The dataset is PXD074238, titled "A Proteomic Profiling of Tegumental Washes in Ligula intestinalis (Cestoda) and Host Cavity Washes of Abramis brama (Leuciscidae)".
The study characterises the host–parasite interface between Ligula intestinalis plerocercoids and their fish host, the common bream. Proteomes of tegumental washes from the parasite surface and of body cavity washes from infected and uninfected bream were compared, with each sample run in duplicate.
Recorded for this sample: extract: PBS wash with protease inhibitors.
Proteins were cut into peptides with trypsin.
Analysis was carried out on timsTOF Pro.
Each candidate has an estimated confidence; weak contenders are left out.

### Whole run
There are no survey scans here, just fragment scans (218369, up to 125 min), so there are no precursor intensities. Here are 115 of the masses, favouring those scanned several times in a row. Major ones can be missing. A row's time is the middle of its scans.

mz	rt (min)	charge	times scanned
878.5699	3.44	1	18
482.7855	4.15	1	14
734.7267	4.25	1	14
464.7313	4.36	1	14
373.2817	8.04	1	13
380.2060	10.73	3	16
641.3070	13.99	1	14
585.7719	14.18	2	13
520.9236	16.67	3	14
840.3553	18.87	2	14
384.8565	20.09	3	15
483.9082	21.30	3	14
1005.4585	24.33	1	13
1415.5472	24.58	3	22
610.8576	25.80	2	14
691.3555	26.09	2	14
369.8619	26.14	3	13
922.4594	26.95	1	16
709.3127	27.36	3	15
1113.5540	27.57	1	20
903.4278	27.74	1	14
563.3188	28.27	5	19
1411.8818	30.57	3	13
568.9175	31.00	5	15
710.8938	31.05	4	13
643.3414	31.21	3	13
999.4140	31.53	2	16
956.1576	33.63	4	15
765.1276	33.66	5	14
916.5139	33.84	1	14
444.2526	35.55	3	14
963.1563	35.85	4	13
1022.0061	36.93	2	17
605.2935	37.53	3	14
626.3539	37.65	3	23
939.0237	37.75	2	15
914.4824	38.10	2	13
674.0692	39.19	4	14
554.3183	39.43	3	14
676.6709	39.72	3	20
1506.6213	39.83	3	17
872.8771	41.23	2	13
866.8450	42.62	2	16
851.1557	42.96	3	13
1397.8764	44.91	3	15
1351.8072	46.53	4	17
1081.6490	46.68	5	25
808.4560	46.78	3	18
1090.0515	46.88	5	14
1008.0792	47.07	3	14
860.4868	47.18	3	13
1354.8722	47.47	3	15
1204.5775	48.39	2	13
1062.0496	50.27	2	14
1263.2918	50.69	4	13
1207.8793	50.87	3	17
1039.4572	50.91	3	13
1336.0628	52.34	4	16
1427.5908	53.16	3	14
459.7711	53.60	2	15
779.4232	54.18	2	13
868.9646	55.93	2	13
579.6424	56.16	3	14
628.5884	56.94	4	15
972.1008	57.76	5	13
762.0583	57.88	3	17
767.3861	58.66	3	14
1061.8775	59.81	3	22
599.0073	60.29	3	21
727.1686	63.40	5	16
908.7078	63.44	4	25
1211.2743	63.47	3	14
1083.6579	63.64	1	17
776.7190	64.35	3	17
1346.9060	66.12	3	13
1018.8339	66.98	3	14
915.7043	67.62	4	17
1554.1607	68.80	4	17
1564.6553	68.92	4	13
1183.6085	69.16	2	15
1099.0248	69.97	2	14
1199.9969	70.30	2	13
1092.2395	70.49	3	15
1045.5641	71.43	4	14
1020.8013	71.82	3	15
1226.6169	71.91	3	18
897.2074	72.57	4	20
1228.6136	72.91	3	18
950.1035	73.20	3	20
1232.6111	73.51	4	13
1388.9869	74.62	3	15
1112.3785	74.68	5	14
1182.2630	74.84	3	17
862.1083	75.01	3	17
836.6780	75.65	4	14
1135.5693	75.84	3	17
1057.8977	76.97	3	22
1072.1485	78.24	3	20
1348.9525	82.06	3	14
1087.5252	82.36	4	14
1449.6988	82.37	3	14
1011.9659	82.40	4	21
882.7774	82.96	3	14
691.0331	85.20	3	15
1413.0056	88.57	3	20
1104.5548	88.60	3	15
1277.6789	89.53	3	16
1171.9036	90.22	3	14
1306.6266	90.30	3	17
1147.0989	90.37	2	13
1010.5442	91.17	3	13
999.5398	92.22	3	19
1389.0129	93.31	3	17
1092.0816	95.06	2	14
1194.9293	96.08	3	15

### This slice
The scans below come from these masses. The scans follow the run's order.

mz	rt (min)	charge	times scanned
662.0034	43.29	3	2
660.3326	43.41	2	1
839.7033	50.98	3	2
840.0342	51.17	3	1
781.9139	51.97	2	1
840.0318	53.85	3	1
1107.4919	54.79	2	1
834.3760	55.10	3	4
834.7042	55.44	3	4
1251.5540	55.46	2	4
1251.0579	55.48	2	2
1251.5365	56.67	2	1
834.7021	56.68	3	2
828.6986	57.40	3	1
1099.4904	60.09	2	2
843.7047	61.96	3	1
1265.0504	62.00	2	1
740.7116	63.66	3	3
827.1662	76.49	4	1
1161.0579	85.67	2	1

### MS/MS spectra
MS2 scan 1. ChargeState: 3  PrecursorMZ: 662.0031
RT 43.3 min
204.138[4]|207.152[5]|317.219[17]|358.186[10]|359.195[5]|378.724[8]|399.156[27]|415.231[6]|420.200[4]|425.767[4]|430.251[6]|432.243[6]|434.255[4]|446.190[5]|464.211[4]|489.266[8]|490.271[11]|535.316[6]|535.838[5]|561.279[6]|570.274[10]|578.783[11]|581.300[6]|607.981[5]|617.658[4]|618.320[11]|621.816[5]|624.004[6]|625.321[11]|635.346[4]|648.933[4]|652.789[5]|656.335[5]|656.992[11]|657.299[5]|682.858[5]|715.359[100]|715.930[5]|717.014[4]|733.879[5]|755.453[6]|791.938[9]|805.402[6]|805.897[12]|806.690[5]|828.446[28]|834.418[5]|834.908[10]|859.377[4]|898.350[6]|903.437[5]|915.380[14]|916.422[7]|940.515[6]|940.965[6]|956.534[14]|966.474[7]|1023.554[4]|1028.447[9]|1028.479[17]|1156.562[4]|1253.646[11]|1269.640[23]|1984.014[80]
Annotated peaks:
- y2, 204.138
- y3, 317.219
- y4, 432.243
- y5, 489.266
- y6, 618.320
- y7, 715.359
- y7^2, 358.186
- y8, 828.446
- y9, 956.534
- y10^2, 535.316
- y14^2, 791.938
- b8, 915.380
- b9, 1028.479
- b10, 1156.562
- b10^2, 578.783
- b11, 1269.640
- b8-NH3, 898.350
- b10-NH3^2, 570.274
- precursor-NH3^3, 656.335
Possible sequences: {"DNGDLRD(me)DLKLPEGDLGK": 0.30, "DNGDLRDD(me)LKLPEGDLGK": 0.30, "DNGDLR(me)DDLKLPEGDLGK": 0.20}
These differ only in where the modification sits.

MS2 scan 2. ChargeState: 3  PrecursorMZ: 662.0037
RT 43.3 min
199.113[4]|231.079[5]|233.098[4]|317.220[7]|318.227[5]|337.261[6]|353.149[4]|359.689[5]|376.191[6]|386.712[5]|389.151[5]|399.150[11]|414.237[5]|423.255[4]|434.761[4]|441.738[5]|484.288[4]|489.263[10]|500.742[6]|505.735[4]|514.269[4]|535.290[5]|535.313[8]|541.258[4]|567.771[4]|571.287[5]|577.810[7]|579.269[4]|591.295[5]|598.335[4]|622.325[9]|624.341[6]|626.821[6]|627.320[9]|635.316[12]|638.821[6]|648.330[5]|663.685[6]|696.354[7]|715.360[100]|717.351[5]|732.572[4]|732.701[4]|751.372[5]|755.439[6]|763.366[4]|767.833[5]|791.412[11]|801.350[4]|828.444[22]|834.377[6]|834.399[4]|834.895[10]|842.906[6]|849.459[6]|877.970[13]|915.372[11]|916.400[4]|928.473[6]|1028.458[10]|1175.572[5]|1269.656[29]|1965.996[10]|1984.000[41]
Annotated peaks: -
Possible sequences: none found

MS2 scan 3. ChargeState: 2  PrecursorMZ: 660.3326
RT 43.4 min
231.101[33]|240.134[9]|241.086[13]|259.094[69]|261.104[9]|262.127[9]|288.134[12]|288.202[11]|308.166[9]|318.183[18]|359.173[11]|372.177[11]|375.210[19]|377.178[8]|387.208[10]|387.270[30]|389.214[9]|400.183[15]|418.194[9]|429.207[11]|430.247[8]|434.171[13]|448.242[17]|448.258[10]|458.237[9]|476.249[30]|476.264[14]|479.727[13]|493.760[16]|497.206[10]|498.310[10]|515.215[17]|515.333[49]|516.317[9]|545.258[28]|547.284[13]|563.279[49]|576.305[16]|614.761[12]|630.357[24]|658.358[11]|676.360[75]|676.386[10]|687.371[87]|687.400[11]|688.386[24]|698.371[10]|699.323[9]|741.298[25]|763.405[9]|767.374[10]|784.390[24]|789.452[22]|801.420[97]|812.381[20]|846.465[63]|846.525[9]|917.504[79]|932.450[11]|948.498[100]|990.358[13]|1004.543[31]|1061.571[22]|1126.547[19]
Annotated peaks:
- y2, 288.202
- y3, 387.270
- y4, 515.333
- y5, 630.357
- y6, 687.371
- y7, 801.420
- y8, 948.498
- y9, 1061.571
- b2, 259.094
- b3, 372.177
- y4-NH3, 498.310
- y7-NH3, 784.390
- b2-H2O, 241.086
- a2, 231.101
- internal-GDQV, 400.183
Possible sequences: {"EELFNGDQVLR": 0.99}

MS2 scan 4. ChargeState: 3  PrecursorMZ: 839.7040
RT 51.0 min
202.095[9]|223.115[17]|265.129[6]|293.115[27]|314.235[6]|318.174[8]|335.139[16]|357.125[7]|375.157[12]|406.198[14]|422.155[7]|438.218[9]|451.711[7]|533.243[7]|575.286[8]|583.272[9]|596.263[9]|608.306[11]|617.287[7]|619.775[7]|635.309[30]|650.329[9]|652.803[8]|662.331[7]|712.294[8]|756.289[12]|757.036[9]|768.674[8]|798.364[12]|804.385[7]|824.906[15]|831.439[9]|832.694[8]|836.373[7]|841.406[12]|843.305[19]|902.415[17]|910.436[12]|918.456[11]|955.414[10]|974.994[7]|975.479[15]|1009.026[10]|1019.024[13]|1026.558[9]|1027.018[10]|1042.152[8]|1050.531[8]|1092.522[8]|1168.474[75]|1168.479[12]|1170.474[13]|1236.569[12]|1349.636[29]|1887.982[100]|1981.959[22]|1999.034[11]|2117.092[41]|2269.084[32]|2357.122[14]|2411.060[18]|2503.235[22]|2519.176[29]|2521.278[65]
Annotated peaks:
- y3, 318.174
- y6, 756.289
- y7, 843.305
- y7^2, 422.155
- y10, 1168.479
- b5, 583.272
- b8, 902.415
- b8^2, 451.711
- b9^2, 533.243
- b11, 1236.569
- b12, 1349.636
Possible sequences: {"MHSINGYVYGNLPDLSMC(cam)M(ox)GNK": 0.50, "MHSINGYVYGNLPDLSM(ox)C(cam)MGNK": 0.40}
These differ only in where the modification sits.

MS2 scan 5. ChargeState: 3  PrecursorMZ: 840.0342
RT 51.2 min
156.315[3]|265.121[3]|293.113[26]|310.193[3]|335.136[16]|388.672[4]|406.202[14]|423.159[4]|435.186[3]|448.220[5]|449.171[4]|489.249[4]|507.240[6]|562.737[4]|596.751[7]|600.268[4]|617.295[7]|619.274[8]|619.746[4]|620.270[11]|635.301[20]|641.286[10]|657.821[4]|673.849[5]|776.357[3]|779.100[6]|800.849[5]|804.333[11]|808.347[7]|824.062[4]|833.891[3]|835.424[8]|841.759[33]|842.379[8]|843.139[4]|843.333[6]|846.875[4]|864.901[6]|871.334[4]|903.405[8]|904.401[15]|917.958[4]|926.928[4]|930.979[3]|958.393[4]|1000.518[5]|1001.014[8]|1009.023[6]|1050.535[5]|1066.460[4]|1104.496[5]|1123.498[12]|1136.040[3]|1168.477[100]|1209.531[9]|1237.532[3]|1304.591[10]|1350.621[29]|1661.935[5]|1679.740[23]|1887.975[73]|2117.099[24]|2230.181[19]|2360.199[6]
Annotated peaks:
- y10, 1168.477
- y11^2, 641.286
- y14^2, 808.347
- b7, 804.333
- b8, 903.405
- b9, 1066.460
- b10, 1123.498
- b11, 1237.532
- b11^2, 619.274
- b12, 1350.621
- a11, 1209.531
- internal-YGN, 335.136
- internal-N(deam)GYV, 435.186
- internal-YGNL, 448.220
Possible sequences: {"MHSIN(deam)GYVYGNLPDLSM(ox)C(cam)MGNK": 0.40, "MHSIN(deam)GYVYGNLPDLSMC(cam)M(ox)GNK": 0.30}
These differ only in where the modification sits.

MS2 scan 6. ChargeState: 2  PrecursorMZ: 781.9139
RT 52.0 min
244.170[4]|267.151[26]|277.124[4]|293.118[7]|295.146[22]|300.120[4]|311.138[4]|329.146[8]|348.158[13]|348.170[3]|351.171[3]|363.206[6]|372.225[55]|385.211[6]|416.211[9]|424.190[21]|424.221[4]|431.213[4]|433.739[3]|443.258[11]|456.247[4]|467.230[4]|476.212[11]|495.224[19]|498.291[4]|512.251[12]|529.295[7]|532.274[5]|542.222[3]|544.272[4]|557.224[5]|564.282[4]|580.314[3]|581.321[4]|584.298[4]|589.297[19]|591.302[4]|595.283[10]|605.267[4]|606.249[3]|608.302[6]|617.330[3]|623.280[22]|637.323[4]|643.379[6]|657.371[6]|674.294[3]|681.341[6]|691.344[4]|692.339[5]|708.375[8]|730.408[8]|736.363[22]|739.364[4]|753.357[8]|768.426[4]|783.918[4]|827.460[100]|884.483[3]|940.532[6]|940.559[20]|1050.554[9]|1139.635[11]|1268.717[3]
Annotated peaks:
- y4, 372.225
- y5, 443.258
- y7, 643.379
- y8, 730.408
- y9, 827.460
- y10, 940.559
- y12, 1139.635
- y14^2, 708.375
- b2, 295.146
- b3, 424.190
- b4, 495.224
- b5, 623.280
- b6, 736.363
- b5-H2O, 605.267
- b5-NH3, 606.249
- a2, 267.151
- a4, 467.230
- a5, 595.283
- internal-EAQ, 329.146
- internal-FEA, 348.158
- internal-PSSLA, 456.247
- internal-FEAQ, 476.212
Possible sequences: {"FFEAQLPSSLAPGAK": 0.99}

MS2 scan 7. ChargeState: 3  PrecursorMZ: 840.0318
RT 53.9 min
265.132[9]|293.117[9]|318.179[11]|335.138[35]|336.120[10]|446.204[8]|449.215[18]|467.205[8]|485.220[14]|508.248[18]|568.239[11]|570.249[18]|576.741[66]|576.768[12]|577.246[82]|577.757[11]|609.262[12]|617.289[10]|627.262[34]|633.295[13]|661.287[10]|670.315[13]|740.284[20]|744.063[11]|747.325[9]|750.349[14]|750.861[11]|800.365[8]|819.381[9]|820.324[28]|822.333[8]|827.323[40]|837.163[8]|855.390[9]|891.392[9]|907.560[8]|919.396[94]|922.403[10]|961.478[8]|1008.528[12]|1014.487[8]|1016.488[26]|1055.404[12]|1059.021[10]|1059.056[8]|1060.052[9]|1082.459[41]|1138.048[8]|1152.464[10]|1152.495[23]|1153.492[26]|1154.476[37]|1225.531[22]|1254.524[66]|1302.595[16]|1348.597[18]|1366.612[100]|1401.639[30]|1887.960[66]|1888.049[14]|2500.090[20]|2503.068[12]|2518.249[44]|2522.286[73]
Annotated peaks:
- y3, 318.179
- y4, 449.215
- y6, 740.284
- y7, 827.323
- y10, 1152.495
- y10^2, 576.741
- y11^2, 633.295
- y14^2, 800.365
- b4, 485.220
- b7, 820.324
- b8, 919.396
- b9, 1082.459
- b10^2, 570.249
- b11^2, 627.262
- b12, 1366.612
- y8-H2O, 922.403
- y10-NH3^2, 568.239
- b4-H2O, 467.205
- b12-H2O, 1348.597
- internal-YGN, 335.138
- internal-N(deam)GY, 336.120
- y10^2 iso1, 577.246
- y10 iso1, 1153.492
Possible sequences: {"M(ox)HSIN(deam)GYVYGNLPDLSMC(cam)MGNK": 0.85, "MH(ox)SIN(deam)GYVYGNLPDLSMC(cam)MGNK": 0.05}
These differ only in where the modification sits.

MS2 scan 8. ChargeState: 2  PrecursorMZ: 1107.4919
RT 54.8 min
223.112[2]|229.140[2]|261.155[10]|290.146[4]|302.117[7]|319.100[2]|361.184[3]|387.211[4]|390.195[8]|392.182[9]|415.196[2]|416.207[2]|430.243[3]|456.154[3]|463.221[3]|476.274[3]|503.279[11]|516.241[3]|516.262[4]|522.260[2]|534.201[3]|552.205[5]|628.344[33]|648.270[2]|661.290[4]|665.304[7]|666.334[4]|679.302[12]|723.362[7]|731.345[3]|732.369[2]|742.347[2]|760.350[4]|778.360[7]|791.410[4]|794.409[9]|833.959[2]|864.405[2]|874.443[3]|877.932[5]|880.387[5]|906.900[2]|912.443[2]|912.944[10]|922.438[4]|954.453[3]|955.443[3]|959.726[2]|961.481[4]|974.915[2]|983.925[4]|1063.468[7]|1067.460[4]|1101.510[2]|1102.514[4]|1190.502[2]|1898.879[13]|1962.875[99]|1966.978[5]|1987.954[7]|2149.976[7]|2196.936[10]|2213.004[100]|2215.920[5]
Annotated peaks:
- y3, 261.155
- y4, 390.195
- y5, 503.279
- y6, 666.334
- y7, 723.362
- y8, 794.409
- y9, 954.453
- y10, 1101.510
- b5, 552.205
- b6, 665.304
- b5-H2O, 534.201
- a2, 223.112
Possible sequences: {"SYP(ox)GMITDTMFC(cam)AGYLEGGK": 0.65, "SYPGM(ox)ITDTMFC(cam)AGYLEGGK": 0.25}
These differ only in where the modification sits.

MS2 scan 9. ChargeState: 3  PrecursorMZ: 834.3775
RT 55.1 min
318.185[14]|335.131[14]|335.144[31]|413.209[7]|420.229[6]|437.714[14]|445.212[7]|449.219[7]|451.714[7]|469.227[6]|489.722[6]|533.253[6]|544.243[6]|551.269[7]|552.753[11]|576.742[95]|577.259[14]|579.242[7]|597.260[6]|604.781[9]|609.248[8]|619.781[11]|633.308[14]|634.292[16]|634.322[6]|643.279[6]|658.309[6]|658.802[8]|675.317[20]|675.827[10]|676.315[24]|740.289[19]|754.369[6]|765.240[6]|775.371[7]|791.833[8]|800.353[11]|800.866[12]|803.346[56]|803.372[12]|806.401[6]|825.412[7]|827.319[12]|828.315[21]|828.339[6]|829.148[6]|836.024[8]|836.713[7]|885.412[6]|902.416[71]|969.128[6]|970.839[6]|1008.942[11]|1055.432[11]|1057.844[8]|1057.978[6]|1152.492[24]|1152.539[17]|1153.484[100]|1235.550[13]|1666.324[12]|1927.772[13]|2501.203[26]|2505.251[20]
Compared with scan 7, this peptide measures about 16.96 Da lighter. Shared peaks include scan 7's y4, y6, y7, y10, y10^2 and y14^2. Moved by the same mass: scan 7's b7 to 803.346, b8 to 902.416.
Annotated peaks:
- y4, 449.219
- y5, 609.248
- y6, 740.289
- y7, 827.319
- y9, 1055.432
- y10, 1152.492
- y10^2, 576.742
- y14^2, 800.353
- b4, 469.227
- b7, 803.346
- b8, 902.416
- b8^2, 451.714
- b9^2, 533.253
- b12^2, 675.317
- y14-NH3^2, 791.833
- b10-H2O^2, 552.753
- internal-PDLSM, 544.243
Possible sequences: {"MHSINGYVYGNLPDLSMC(cam)MGNK": 0.90}

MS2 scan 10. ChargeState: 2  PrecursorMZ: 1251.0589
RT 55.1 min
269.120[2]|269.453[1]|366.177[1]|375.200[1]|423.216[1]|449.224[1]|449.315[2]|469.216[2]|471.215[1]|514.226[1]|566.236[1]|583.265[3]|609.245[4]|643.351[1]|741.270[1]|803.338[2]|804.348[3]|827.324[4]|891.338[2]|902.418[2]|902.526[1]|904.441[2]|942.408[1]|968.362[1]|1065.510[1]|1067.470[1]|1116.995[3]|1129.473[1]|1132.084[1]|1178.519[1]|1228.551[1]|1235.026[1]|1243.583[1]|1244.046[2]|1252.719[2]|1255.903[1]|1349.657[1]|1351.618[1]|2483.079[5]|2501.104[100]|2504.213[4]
Same neutral mass as scan 9, at another charge and at about the same time. The peaks in common include scan 9's b4, b7, b8, y4, y5 and y7.
Annotated peaks:
- y4, 449.224
- y5, 609.245
- y7, 827.324
- y20^2, 1116.995
- b4, 469.216
- b5, 583.265
- b7, 803.338
- b8, 902.418
- b12, 1349.657
- b5-NH3, 566.236
- precursor, 2501.104
Possible sequences: {"MHSINGYVYGNLPDLSMC(cam)MGNK": 0.90}

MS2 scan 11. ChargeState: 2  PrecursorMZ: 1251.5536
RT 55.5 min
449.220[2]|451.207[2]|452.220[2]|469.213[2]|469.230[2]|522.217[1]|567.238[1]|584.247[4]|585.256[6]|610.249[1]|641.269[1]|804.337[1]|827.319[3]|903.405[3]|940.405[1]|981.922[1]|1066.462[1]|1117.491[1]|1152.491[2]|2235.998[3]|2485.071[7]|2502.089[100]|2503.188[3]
Compared with scan 9, this peptide measures about 0.98 Da heavier. The peaks in common include scan 9's b4, y4, y7 and y10. Moved by the same mass: that scan's b7 to 804.337, b8 to 903.405.
Annotated peaks:
- y4, 449.220
- y7, 827.319
- y8, 940.405
- y10, 1152.491
- y20^2, 1117.491
- b4, 469.230
- b5, 584.247
- b6, 641.269
- b7, 804.337
- b8, 903.405
- b9, 1066.462
- b4-H2O, 451.207
- precursor, 2502.089
Possible sequences: {"MHSIN(deam)GYVYGNLPDLSMC(cam)MGNK": 0.90}

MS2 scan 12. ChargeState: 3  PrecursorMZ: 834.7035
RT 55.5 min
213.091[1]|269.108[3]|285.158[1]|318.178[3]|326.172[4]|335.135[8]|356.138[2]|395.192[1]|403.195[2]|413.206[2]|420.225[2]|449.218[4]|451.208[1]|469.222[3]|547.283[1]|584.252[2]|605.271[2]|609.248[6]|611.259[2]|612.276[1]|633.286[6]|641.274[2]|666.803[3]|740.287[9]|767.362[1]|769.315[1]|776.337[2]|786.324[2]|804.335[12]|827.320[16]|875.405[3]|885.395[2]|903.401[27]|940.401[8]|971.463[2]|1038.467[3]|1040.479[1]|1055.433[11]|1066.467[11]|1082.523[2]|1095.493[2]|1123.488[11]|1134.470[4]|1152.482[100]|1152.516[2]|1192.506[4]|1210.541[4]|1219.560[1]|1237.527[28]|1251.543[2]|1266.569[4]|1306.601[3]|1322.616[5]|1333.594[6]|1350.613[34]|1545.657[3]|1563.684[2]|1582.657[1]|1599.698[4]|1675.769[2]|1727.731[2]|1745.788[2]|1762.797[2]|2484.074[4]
The same neutral mass as scan 11, in a different charge state and at about the same time. The peaks in common include that scan's b6, b7, b8, b9, y4, y7, y8 and y10.
Annotated peaks:
- y3, 318.178
- y4, 449.218
- y5, 609.248
- y6, 740.287
- y7, 827.320
- y8, 940.401
- y9, 1055.433
- y10, 1152.482
- y11^2, 633.286
- y14, 1599.698
- b2, 269.108
- b3, 356.138
- b4, 469.222
- b5, 584.252
- b6, 641.274
- b7, 804.335
- b8, 903.401
- b9, 1066.467
- b10, 1123.488
- b11, 1237.527
- b12, 1350.613
- b15, 1675.769
- b16, 1762.797
- y10-H2O, 1134.470
- y14-NH3, 1582.657
- b4-H2O, 451.208
- b7-H2O, 786.324
- b8-H2O, 885.395
- b12-NH3, 1333.594
- b12-H2O^2, 666.803
- b14-NH3, 1545.657
- b16-NH3, 1745.788
- a7, 776.337
- a8, 875.405
- a9, 1038.467
- a10, 1095.493
- a12, 1322.616
- precursor^2, 1251.543
- internal-GNL, 285.158
- internal-LPD, 326.172
- internal-YGN, 335.135
Possible sequences: {"MHSIN(deam)GYVYGNLPDLSMC(cam)MGNK": 0.99}

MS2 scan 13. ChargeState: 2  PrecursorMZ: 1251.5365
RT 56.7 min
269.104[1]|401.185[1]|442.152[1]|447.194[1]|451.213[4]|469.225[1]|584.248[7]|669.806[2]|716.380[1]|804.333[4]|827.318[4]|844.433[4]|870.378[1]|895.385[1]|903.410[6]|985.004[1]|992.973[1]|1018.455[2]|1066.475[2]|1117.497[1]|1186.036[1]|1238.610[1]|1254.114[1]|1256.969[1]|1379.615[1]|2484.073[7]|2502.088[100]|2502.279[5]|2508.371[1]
Same neutral mass as scan 12, in a different charge state. The peaks in common include that scan's b2, b4, b5, b7, b8, b9 and y7.
Annotated peaks:
- y7, 827.318
- y12, 1379.615
- y20^2, 1117.497
- y21^2, 1186.036
- b2, 269.104
- b4, 469.225
- b5, 584.248
- b7, 804.333
- b8, 903.410
- b9, 1066.475
- b4-H2O, 451.213
- b18-H2O^2, 1018.455
- precursor, 2502.088
- internal-DLSM, 447.194
Possible sequences: {"MHSIN(deam)GYVYGNLPDLSMC(cam)MGNK": 0.90}

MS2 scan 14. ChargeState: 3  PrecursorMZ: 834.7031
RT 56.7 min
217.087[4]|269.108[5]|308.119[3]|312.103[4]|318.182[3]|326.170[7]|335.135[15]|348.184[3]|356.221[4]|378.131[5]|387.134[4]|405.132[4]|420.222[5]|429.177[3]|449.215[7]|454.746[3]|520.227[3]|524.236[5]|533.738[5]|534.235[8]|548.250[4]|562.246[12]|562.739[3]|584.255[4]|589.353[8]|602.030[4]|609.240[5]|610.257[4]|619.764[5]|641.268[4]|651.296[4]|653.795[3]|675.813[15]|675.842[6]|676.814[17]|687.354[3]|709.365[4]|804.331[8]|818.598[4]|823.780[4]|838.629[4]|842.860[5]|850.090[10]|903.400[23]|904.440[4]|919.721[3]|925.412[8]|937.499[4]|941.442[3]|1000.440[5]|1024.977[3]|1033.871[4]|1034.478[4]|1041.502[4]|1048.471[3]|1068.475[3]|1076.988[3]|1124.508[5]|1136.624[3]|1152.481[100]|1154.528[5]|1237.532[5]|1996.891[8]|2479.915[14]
Same precursor as scan 12. The peaks in common include scan 12's b6, b7, b8, b11, y3, y4, y5 and y10.
Annotated peaks:
- y3, 318.182
- y4, 449.215
- y5, 609.240
- y10, 1152.481
- b2, 269.108
- b5, 584.255
- b6, 641.268
- b7, 804.331
- b8, 903.400
- b9^2, 533.738
- b10^2, 562.246
- b11, 1237.532
- b12^2, 675.813
- b9-H2O, 1048.471
- b11-H2O^2, 610.257
- internal-LPD, 326.170
- internal-YGN, 335.135
Possible sequences: {"MHSIN(deam)GYVYGNLPDLSMC(cam)MGNK": 0.95}

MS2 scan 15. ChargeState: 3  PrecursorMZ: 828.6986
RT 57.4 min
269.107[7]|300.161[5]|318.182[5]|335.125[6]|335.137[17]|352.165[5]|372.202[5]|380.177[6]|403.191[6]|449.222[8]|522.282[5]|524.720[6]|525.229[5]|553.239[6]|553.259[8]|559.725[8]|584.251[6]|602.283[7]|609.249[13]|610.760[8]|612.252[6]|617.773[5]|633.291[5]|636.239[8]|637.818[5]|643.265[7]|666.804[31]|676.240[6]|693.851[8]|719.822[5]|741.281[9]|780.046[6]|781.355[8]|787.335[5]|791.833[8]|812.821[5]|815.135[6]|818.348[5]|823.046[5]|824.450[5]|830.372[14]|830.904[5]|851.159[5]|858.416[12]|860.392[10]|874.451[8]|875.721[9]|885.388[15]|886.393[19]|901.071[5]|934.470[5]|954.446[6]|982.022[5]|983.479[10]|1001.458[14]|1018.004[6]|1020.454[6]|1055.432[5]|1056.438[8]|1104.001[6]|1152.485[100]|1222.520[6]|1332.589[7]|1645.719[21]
Annotated peaks:
- y3, 318.182
- y4, 449.222
- y5, 609.249
- y9, 1055.432
- y10, 1152.485
- y11^2, 633.291
- b2, 269.107
- b8, 885.388
- b10^2, 553.239
- b12, 1332.589
- b12^2, 666.804
- y14-NH3^2, 791.833
- internal-YGN, 335.137
Possible sequences: {"MHSIN(-nh3)GYVYGNLPDLSMC(cam)MGNK": 0.35}

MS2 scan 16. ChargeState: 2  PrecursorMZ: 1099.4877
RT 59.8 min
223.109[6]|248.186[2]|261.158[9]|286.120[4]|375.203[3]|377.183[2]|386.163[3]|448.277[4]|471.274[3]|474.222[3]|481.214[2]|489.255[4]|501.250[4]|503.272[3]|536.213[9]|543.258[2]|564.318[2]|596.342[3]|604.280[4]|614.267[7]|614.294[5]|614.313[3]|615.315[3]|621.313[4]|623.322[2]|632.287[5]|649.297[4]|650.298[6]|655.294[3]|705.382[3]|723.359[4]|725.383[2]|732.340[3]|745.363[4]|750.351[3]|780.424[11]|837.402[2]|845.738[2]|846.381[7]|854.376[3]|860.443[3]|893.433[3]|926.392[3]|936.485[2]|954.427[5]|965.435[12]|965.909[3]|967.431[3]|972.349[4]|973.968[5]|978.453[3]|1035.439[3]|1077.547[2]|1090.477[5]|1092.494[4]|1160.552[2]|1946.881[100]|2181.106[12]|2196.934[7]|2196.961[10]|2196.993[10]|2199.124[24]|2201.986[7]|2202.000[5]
Annotated peaks:
- y3, 261.158
- y5, 503.272
- y7, 723.359
- y9, 954.427
- b5, 536.213
- b6, 649.297
- b7, 750.351
- y18-H2O^2, 965.435
- y18-NH3^2, 965.909
- b7-H2O, 732.340
- a2, 223.109
- precursor-H2O^2, 1090.477
Possible sequences: {"SYPGMITDTMFC(cam)AGYLEGGK": 0.70}

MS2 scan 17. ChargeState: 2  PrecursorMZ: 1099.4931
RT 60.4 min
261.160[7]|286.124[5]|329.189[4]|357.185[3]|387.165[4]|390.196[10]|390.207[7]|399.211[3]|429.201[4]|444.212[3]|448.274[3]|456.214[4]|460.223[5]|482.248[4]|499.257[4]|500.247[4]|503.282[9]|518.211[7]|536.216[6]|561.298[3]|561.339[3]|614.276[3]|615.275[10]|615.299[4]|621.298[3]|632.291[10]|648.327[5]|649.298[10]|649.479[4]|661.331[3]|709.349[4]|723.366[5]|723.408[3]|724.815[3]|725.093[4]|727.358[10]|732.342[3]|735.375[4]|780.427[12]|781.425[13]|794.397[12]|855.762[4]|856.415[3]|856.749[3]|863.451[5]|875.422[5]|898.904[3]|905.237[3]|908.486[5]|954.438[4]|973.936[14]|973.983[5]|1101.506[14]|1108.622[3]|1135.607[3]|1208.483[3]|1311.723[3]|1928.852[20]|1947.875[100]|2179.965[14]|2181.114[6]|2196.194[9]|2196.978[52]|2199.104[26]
Annotated peaks:
- y3, 261.160
- y4, 390.196
- y5, 503.282
- y7, 723.366
- y8, 794.397
- y9, 954.438
- y10, 1101.506
- y13^2, 724.815
- y18, 1947.875
- b5, 536.216
- b6, 649.298
- y6-H2O, 648.327
- b4-H2O, 387.165
- b5-H2O, 518.211
- b7-H2O, 732.342
- internal-PGM, 286.124
Possible sequences: {"SYPGMITDTMFC(cam)AGYLEGGK": 0.99}

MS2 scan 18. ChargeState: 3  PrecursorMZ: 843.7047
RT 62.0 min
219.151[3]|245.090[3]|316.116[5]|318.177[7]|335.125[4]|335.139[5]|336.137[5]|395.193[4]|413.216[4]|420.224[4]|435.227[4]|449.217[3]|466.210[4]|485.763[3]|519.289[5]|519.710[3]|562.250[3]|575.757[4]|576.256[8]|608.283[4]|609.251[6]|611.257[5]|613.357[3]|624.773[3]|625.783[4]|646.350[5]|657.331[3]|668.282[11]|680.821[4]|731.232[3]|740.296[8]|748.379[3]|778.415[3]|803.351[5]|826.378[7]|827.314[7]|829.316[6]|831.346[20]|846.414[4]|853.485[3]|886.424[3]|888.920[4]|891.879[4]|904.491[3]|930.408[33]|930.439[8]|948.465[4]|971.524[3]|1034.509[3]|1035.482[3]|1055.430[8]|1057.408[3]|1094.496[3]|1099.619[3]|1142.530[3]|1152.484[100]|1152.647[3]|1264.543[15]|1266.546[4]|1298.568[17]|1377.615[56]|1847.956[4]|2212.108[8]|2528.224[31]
Relative to scan 9, this peptide measures about 27.98 Da heavier. Shared peaks include scan 9's y4, y5, y6, y7, y9 and y10. Shifted by that mass: scan 9's b7 to 831.346, b8 to 930.408.
Annotated peaks:
- y3, 318.177
- y4, 449.217
- y5, 609.251
- y6, 740.296
- y7, 827.314
- y9, 1055.430
- y10, 1152.484
- b5, 611.257
- b6, 668.282
- b7, 831.346
- b8, 930.408
- b10^2, 575.757
- b11, 1264.543
- b12, 1377.615
- y9-NH3^2, 519.710
- y11-NH3^2, 624.773
- b16-H2O^2, 886.424
- a7, 803.351
Possible sequences: {"(fo)-MHSINGYVYGNLPDLSMC(cam)MGNK": 0.85}

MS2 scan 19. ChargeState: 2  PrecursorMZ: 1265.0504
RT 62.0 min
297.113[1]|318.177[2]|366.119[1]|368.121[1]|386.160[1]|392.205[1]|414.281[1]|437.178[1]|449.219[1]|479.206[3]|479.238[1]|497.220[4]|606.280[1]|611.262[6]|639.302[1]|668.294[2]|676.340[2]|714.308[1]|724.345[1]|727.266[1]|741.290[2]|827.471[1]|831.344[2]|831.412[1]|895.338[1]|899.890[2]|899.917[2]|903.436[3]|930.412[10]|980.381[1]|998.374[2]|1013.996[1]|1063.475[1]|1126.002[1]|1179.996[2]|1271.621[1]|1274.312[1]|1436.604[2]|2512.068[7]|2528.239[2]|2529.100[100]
Annotated peaks:
- y3, 318.177
- y4, 449.219
- b4, 497.220
- b5, 611.262
- b6, 668.294
- b7, 831.344
- b8, 930.412
- b3-H2O, 366.119
- b4-H2O, 479.206
- precursor, 2529.100
Possible sequences: {"(fo)-MHSINGYVYGNLPDLSMC(cam)MGNK": 0.35}

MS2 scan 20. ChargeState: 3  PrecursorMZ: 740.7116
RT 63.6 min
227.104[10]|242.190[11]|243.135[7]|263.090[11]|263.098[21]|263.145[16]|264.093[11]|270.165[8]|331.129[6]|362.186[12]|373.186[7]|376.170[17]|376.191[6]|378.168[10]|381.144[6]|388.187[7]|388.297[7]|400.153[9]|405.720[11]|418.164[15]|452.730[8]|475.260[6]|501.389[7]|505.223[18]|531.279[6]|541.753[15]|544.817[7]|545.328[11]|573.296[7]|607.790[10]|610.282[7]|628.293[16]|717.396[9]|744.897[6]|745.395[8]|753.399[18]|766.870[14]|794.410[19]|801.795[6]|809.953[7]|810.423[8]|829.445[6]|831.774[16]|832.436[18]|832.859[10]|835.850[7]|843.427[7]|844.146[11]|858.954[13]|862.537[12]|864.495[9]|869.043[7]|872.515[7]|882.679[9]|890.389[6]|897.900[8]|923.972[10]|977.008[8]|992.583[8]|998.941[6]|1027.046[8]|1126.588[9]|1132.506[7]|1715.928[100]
Annotated peaks:
- y3, 388.297
- y7, 862.537
- y9^2, 544.817
- y13^2, 753.399
- y14^2, 809.953
- y15, 1715.928
- b2, 263.090
- b3, 376.170
- b4, 505.223
- b10, 1132.506
- y13-NH3^2, 744.897
- internal-TND, 331.129
- internal-EVF, 376.191
- internal-VFDI, 475.260
- internal-PLSTND, 628.293
- y13-NH3^2 iso1, 745.395
Possible sequences: {"MMLEPLSTNDPEVFDIIKK": 0.90}

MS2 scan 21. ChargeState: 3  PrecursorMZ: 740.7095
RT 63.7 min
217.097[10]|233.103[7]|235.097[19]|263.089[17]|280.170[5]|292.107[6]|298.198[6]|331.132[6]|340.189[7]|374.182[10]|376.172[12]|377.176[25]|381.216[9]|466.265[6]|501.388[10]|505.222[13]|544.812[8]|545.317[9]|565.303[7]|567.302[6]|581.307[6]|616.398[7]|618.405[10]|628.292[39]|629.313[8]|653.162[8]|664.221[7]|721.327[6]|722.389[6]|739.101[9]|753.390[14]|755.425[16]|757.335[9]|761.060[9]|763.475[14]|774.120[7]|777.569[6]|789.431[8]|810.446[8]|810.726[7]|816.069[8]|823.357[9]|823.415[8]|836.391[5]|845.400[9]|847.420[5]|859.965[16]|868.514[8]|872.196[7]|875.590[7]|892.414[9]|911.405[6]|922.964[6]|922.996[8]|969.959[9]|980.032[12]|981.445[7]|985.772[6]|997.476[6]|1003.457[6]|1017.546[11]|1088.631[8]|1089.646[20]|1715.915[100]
Same precursor as scan 20 and at about the same time. The peaks in common include that scan's b2, b3, b4, y9^2, y13^2 and y15.
Annotated peaks:
- y5, 616.398
- y6, 763.475
- y9, 1088.631
- y9^2, 544.812
- y13^2, 753.390
- y15, 1715.915
- y16^2, 922.996
- b2, 263.089
- b3, 376.172
- b4, 505.222
- a2, 235.097
- internal-LEP, 340.189
- internal-PLSTND, 628.292
- y9^2 iso1, 545.317
Possible sequences: {"MMLEPLSTNDPEVFDIIKK": 0.90}

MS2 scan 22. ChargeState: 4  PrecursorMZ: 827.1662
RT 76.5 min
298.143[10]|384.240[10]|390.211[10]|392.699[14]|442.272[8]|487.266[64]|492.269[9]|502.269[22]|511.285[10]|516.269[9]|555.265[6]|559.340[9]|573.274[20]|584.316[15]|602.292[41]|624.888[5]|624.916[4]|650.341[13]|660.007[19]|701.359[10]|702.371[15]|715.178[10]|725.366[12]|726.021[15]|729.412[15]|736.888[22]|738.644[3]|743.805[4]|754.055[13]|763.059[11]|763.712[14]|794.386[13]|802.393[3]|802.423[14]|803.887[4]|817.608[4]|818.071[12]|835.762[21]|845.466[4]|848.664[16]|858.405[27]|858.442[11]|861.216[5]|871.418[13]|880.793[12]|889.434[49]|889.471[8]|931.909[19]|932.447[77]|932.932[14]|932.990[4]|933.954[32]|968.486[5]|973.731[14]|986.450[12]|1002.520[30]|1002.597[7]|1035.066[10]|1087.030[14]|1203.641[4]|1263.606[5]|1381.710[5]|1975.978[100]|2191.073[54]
Annotated peaks: -
Possible sequences: no confident match

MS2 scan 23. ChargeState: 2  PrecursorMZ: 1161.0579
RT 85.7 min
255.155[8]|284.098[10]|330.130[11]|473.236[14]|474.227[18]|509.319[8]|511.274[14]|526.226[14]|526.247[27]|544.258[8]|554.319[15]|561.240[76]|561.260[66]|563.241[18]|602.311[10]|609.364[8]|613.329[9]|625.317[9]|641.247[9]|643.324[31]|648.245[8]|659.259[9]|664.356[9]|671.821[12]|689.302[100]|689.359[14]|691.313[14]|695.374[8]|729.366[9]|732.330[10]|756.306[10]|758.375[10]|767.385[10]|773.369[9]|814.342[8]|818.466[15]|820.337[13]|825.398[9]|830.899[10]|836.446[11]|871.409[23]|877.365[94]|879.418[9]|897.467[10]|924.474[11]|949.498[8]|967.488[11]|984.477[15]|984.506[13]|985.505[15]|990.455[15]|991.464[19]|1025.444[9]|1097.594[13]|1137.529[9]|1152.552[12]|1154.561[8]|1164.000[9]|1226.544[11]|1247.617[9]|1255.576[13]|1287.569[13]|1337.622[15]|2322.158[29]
Annotated peaks: -
Possible sequences: no confident match

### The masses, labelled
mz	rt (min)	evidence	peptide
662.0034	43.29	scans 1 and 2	DNGDLRD(me)DLKLPEGDLGK (site uncertain)
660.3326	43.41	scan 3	EELFNGDQVLR
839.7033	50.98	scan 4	MHSINGYVYGNLPDLSMC(cam)M(ox)GNK (site uncertain)
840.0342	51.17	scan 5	MHSIN(deam)GYVYGNLPDLSM(ox)C(cam)MGNK (only a guess)
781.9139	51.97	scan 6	FFEAQLPSSLAPGAK
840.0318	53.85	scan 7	M(ox)HSIN(deam)GYVYGNLPDLSMC(cam)MGNK (site uncertain)
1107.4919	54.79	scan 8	SYP(ox)GMITDTMFC(cam)AGYLEGGK (site uncertain)
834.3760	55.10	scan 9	MHSINGYVYGNLPDLSMC(cam)MGNK
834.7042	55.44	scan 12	MHSIN(deam)GYVYGNLPDLSMC(cam)MGNK
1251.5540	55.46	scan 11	MHSIN(deam)GYVYGNLPDLSMC(cam)MGNK
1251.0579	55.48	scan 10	MHSINGYVYGNLPDLSMC(cam)MGNK
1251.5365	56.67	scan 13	MHSIN(deam)GYVYGNLPDLSMC(cam)MGNK
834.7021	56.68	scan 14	MHSIN(deam)GYVYGNLPDLSMC(cam)MGNK
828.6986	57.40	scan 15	MHSIN(-nh3)GYVYGNLPDLSMC(cam)MGNK (only a guess)
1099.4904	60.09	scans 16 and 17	SYPGMITDTMFC(cam)AGYLEGGK
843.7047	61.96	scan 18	(fo)-MHSINGYVYGNLPDLSMC(cam)MGNK
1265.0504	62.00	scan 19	(fo)-MHSINGYVYGNLPDLSMC(cam)MGNK (only a guess)
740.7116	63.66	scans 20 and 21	MMLEPLSTNDPEVFDIIKK
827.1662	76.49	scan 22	no label
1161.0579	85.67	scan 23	no label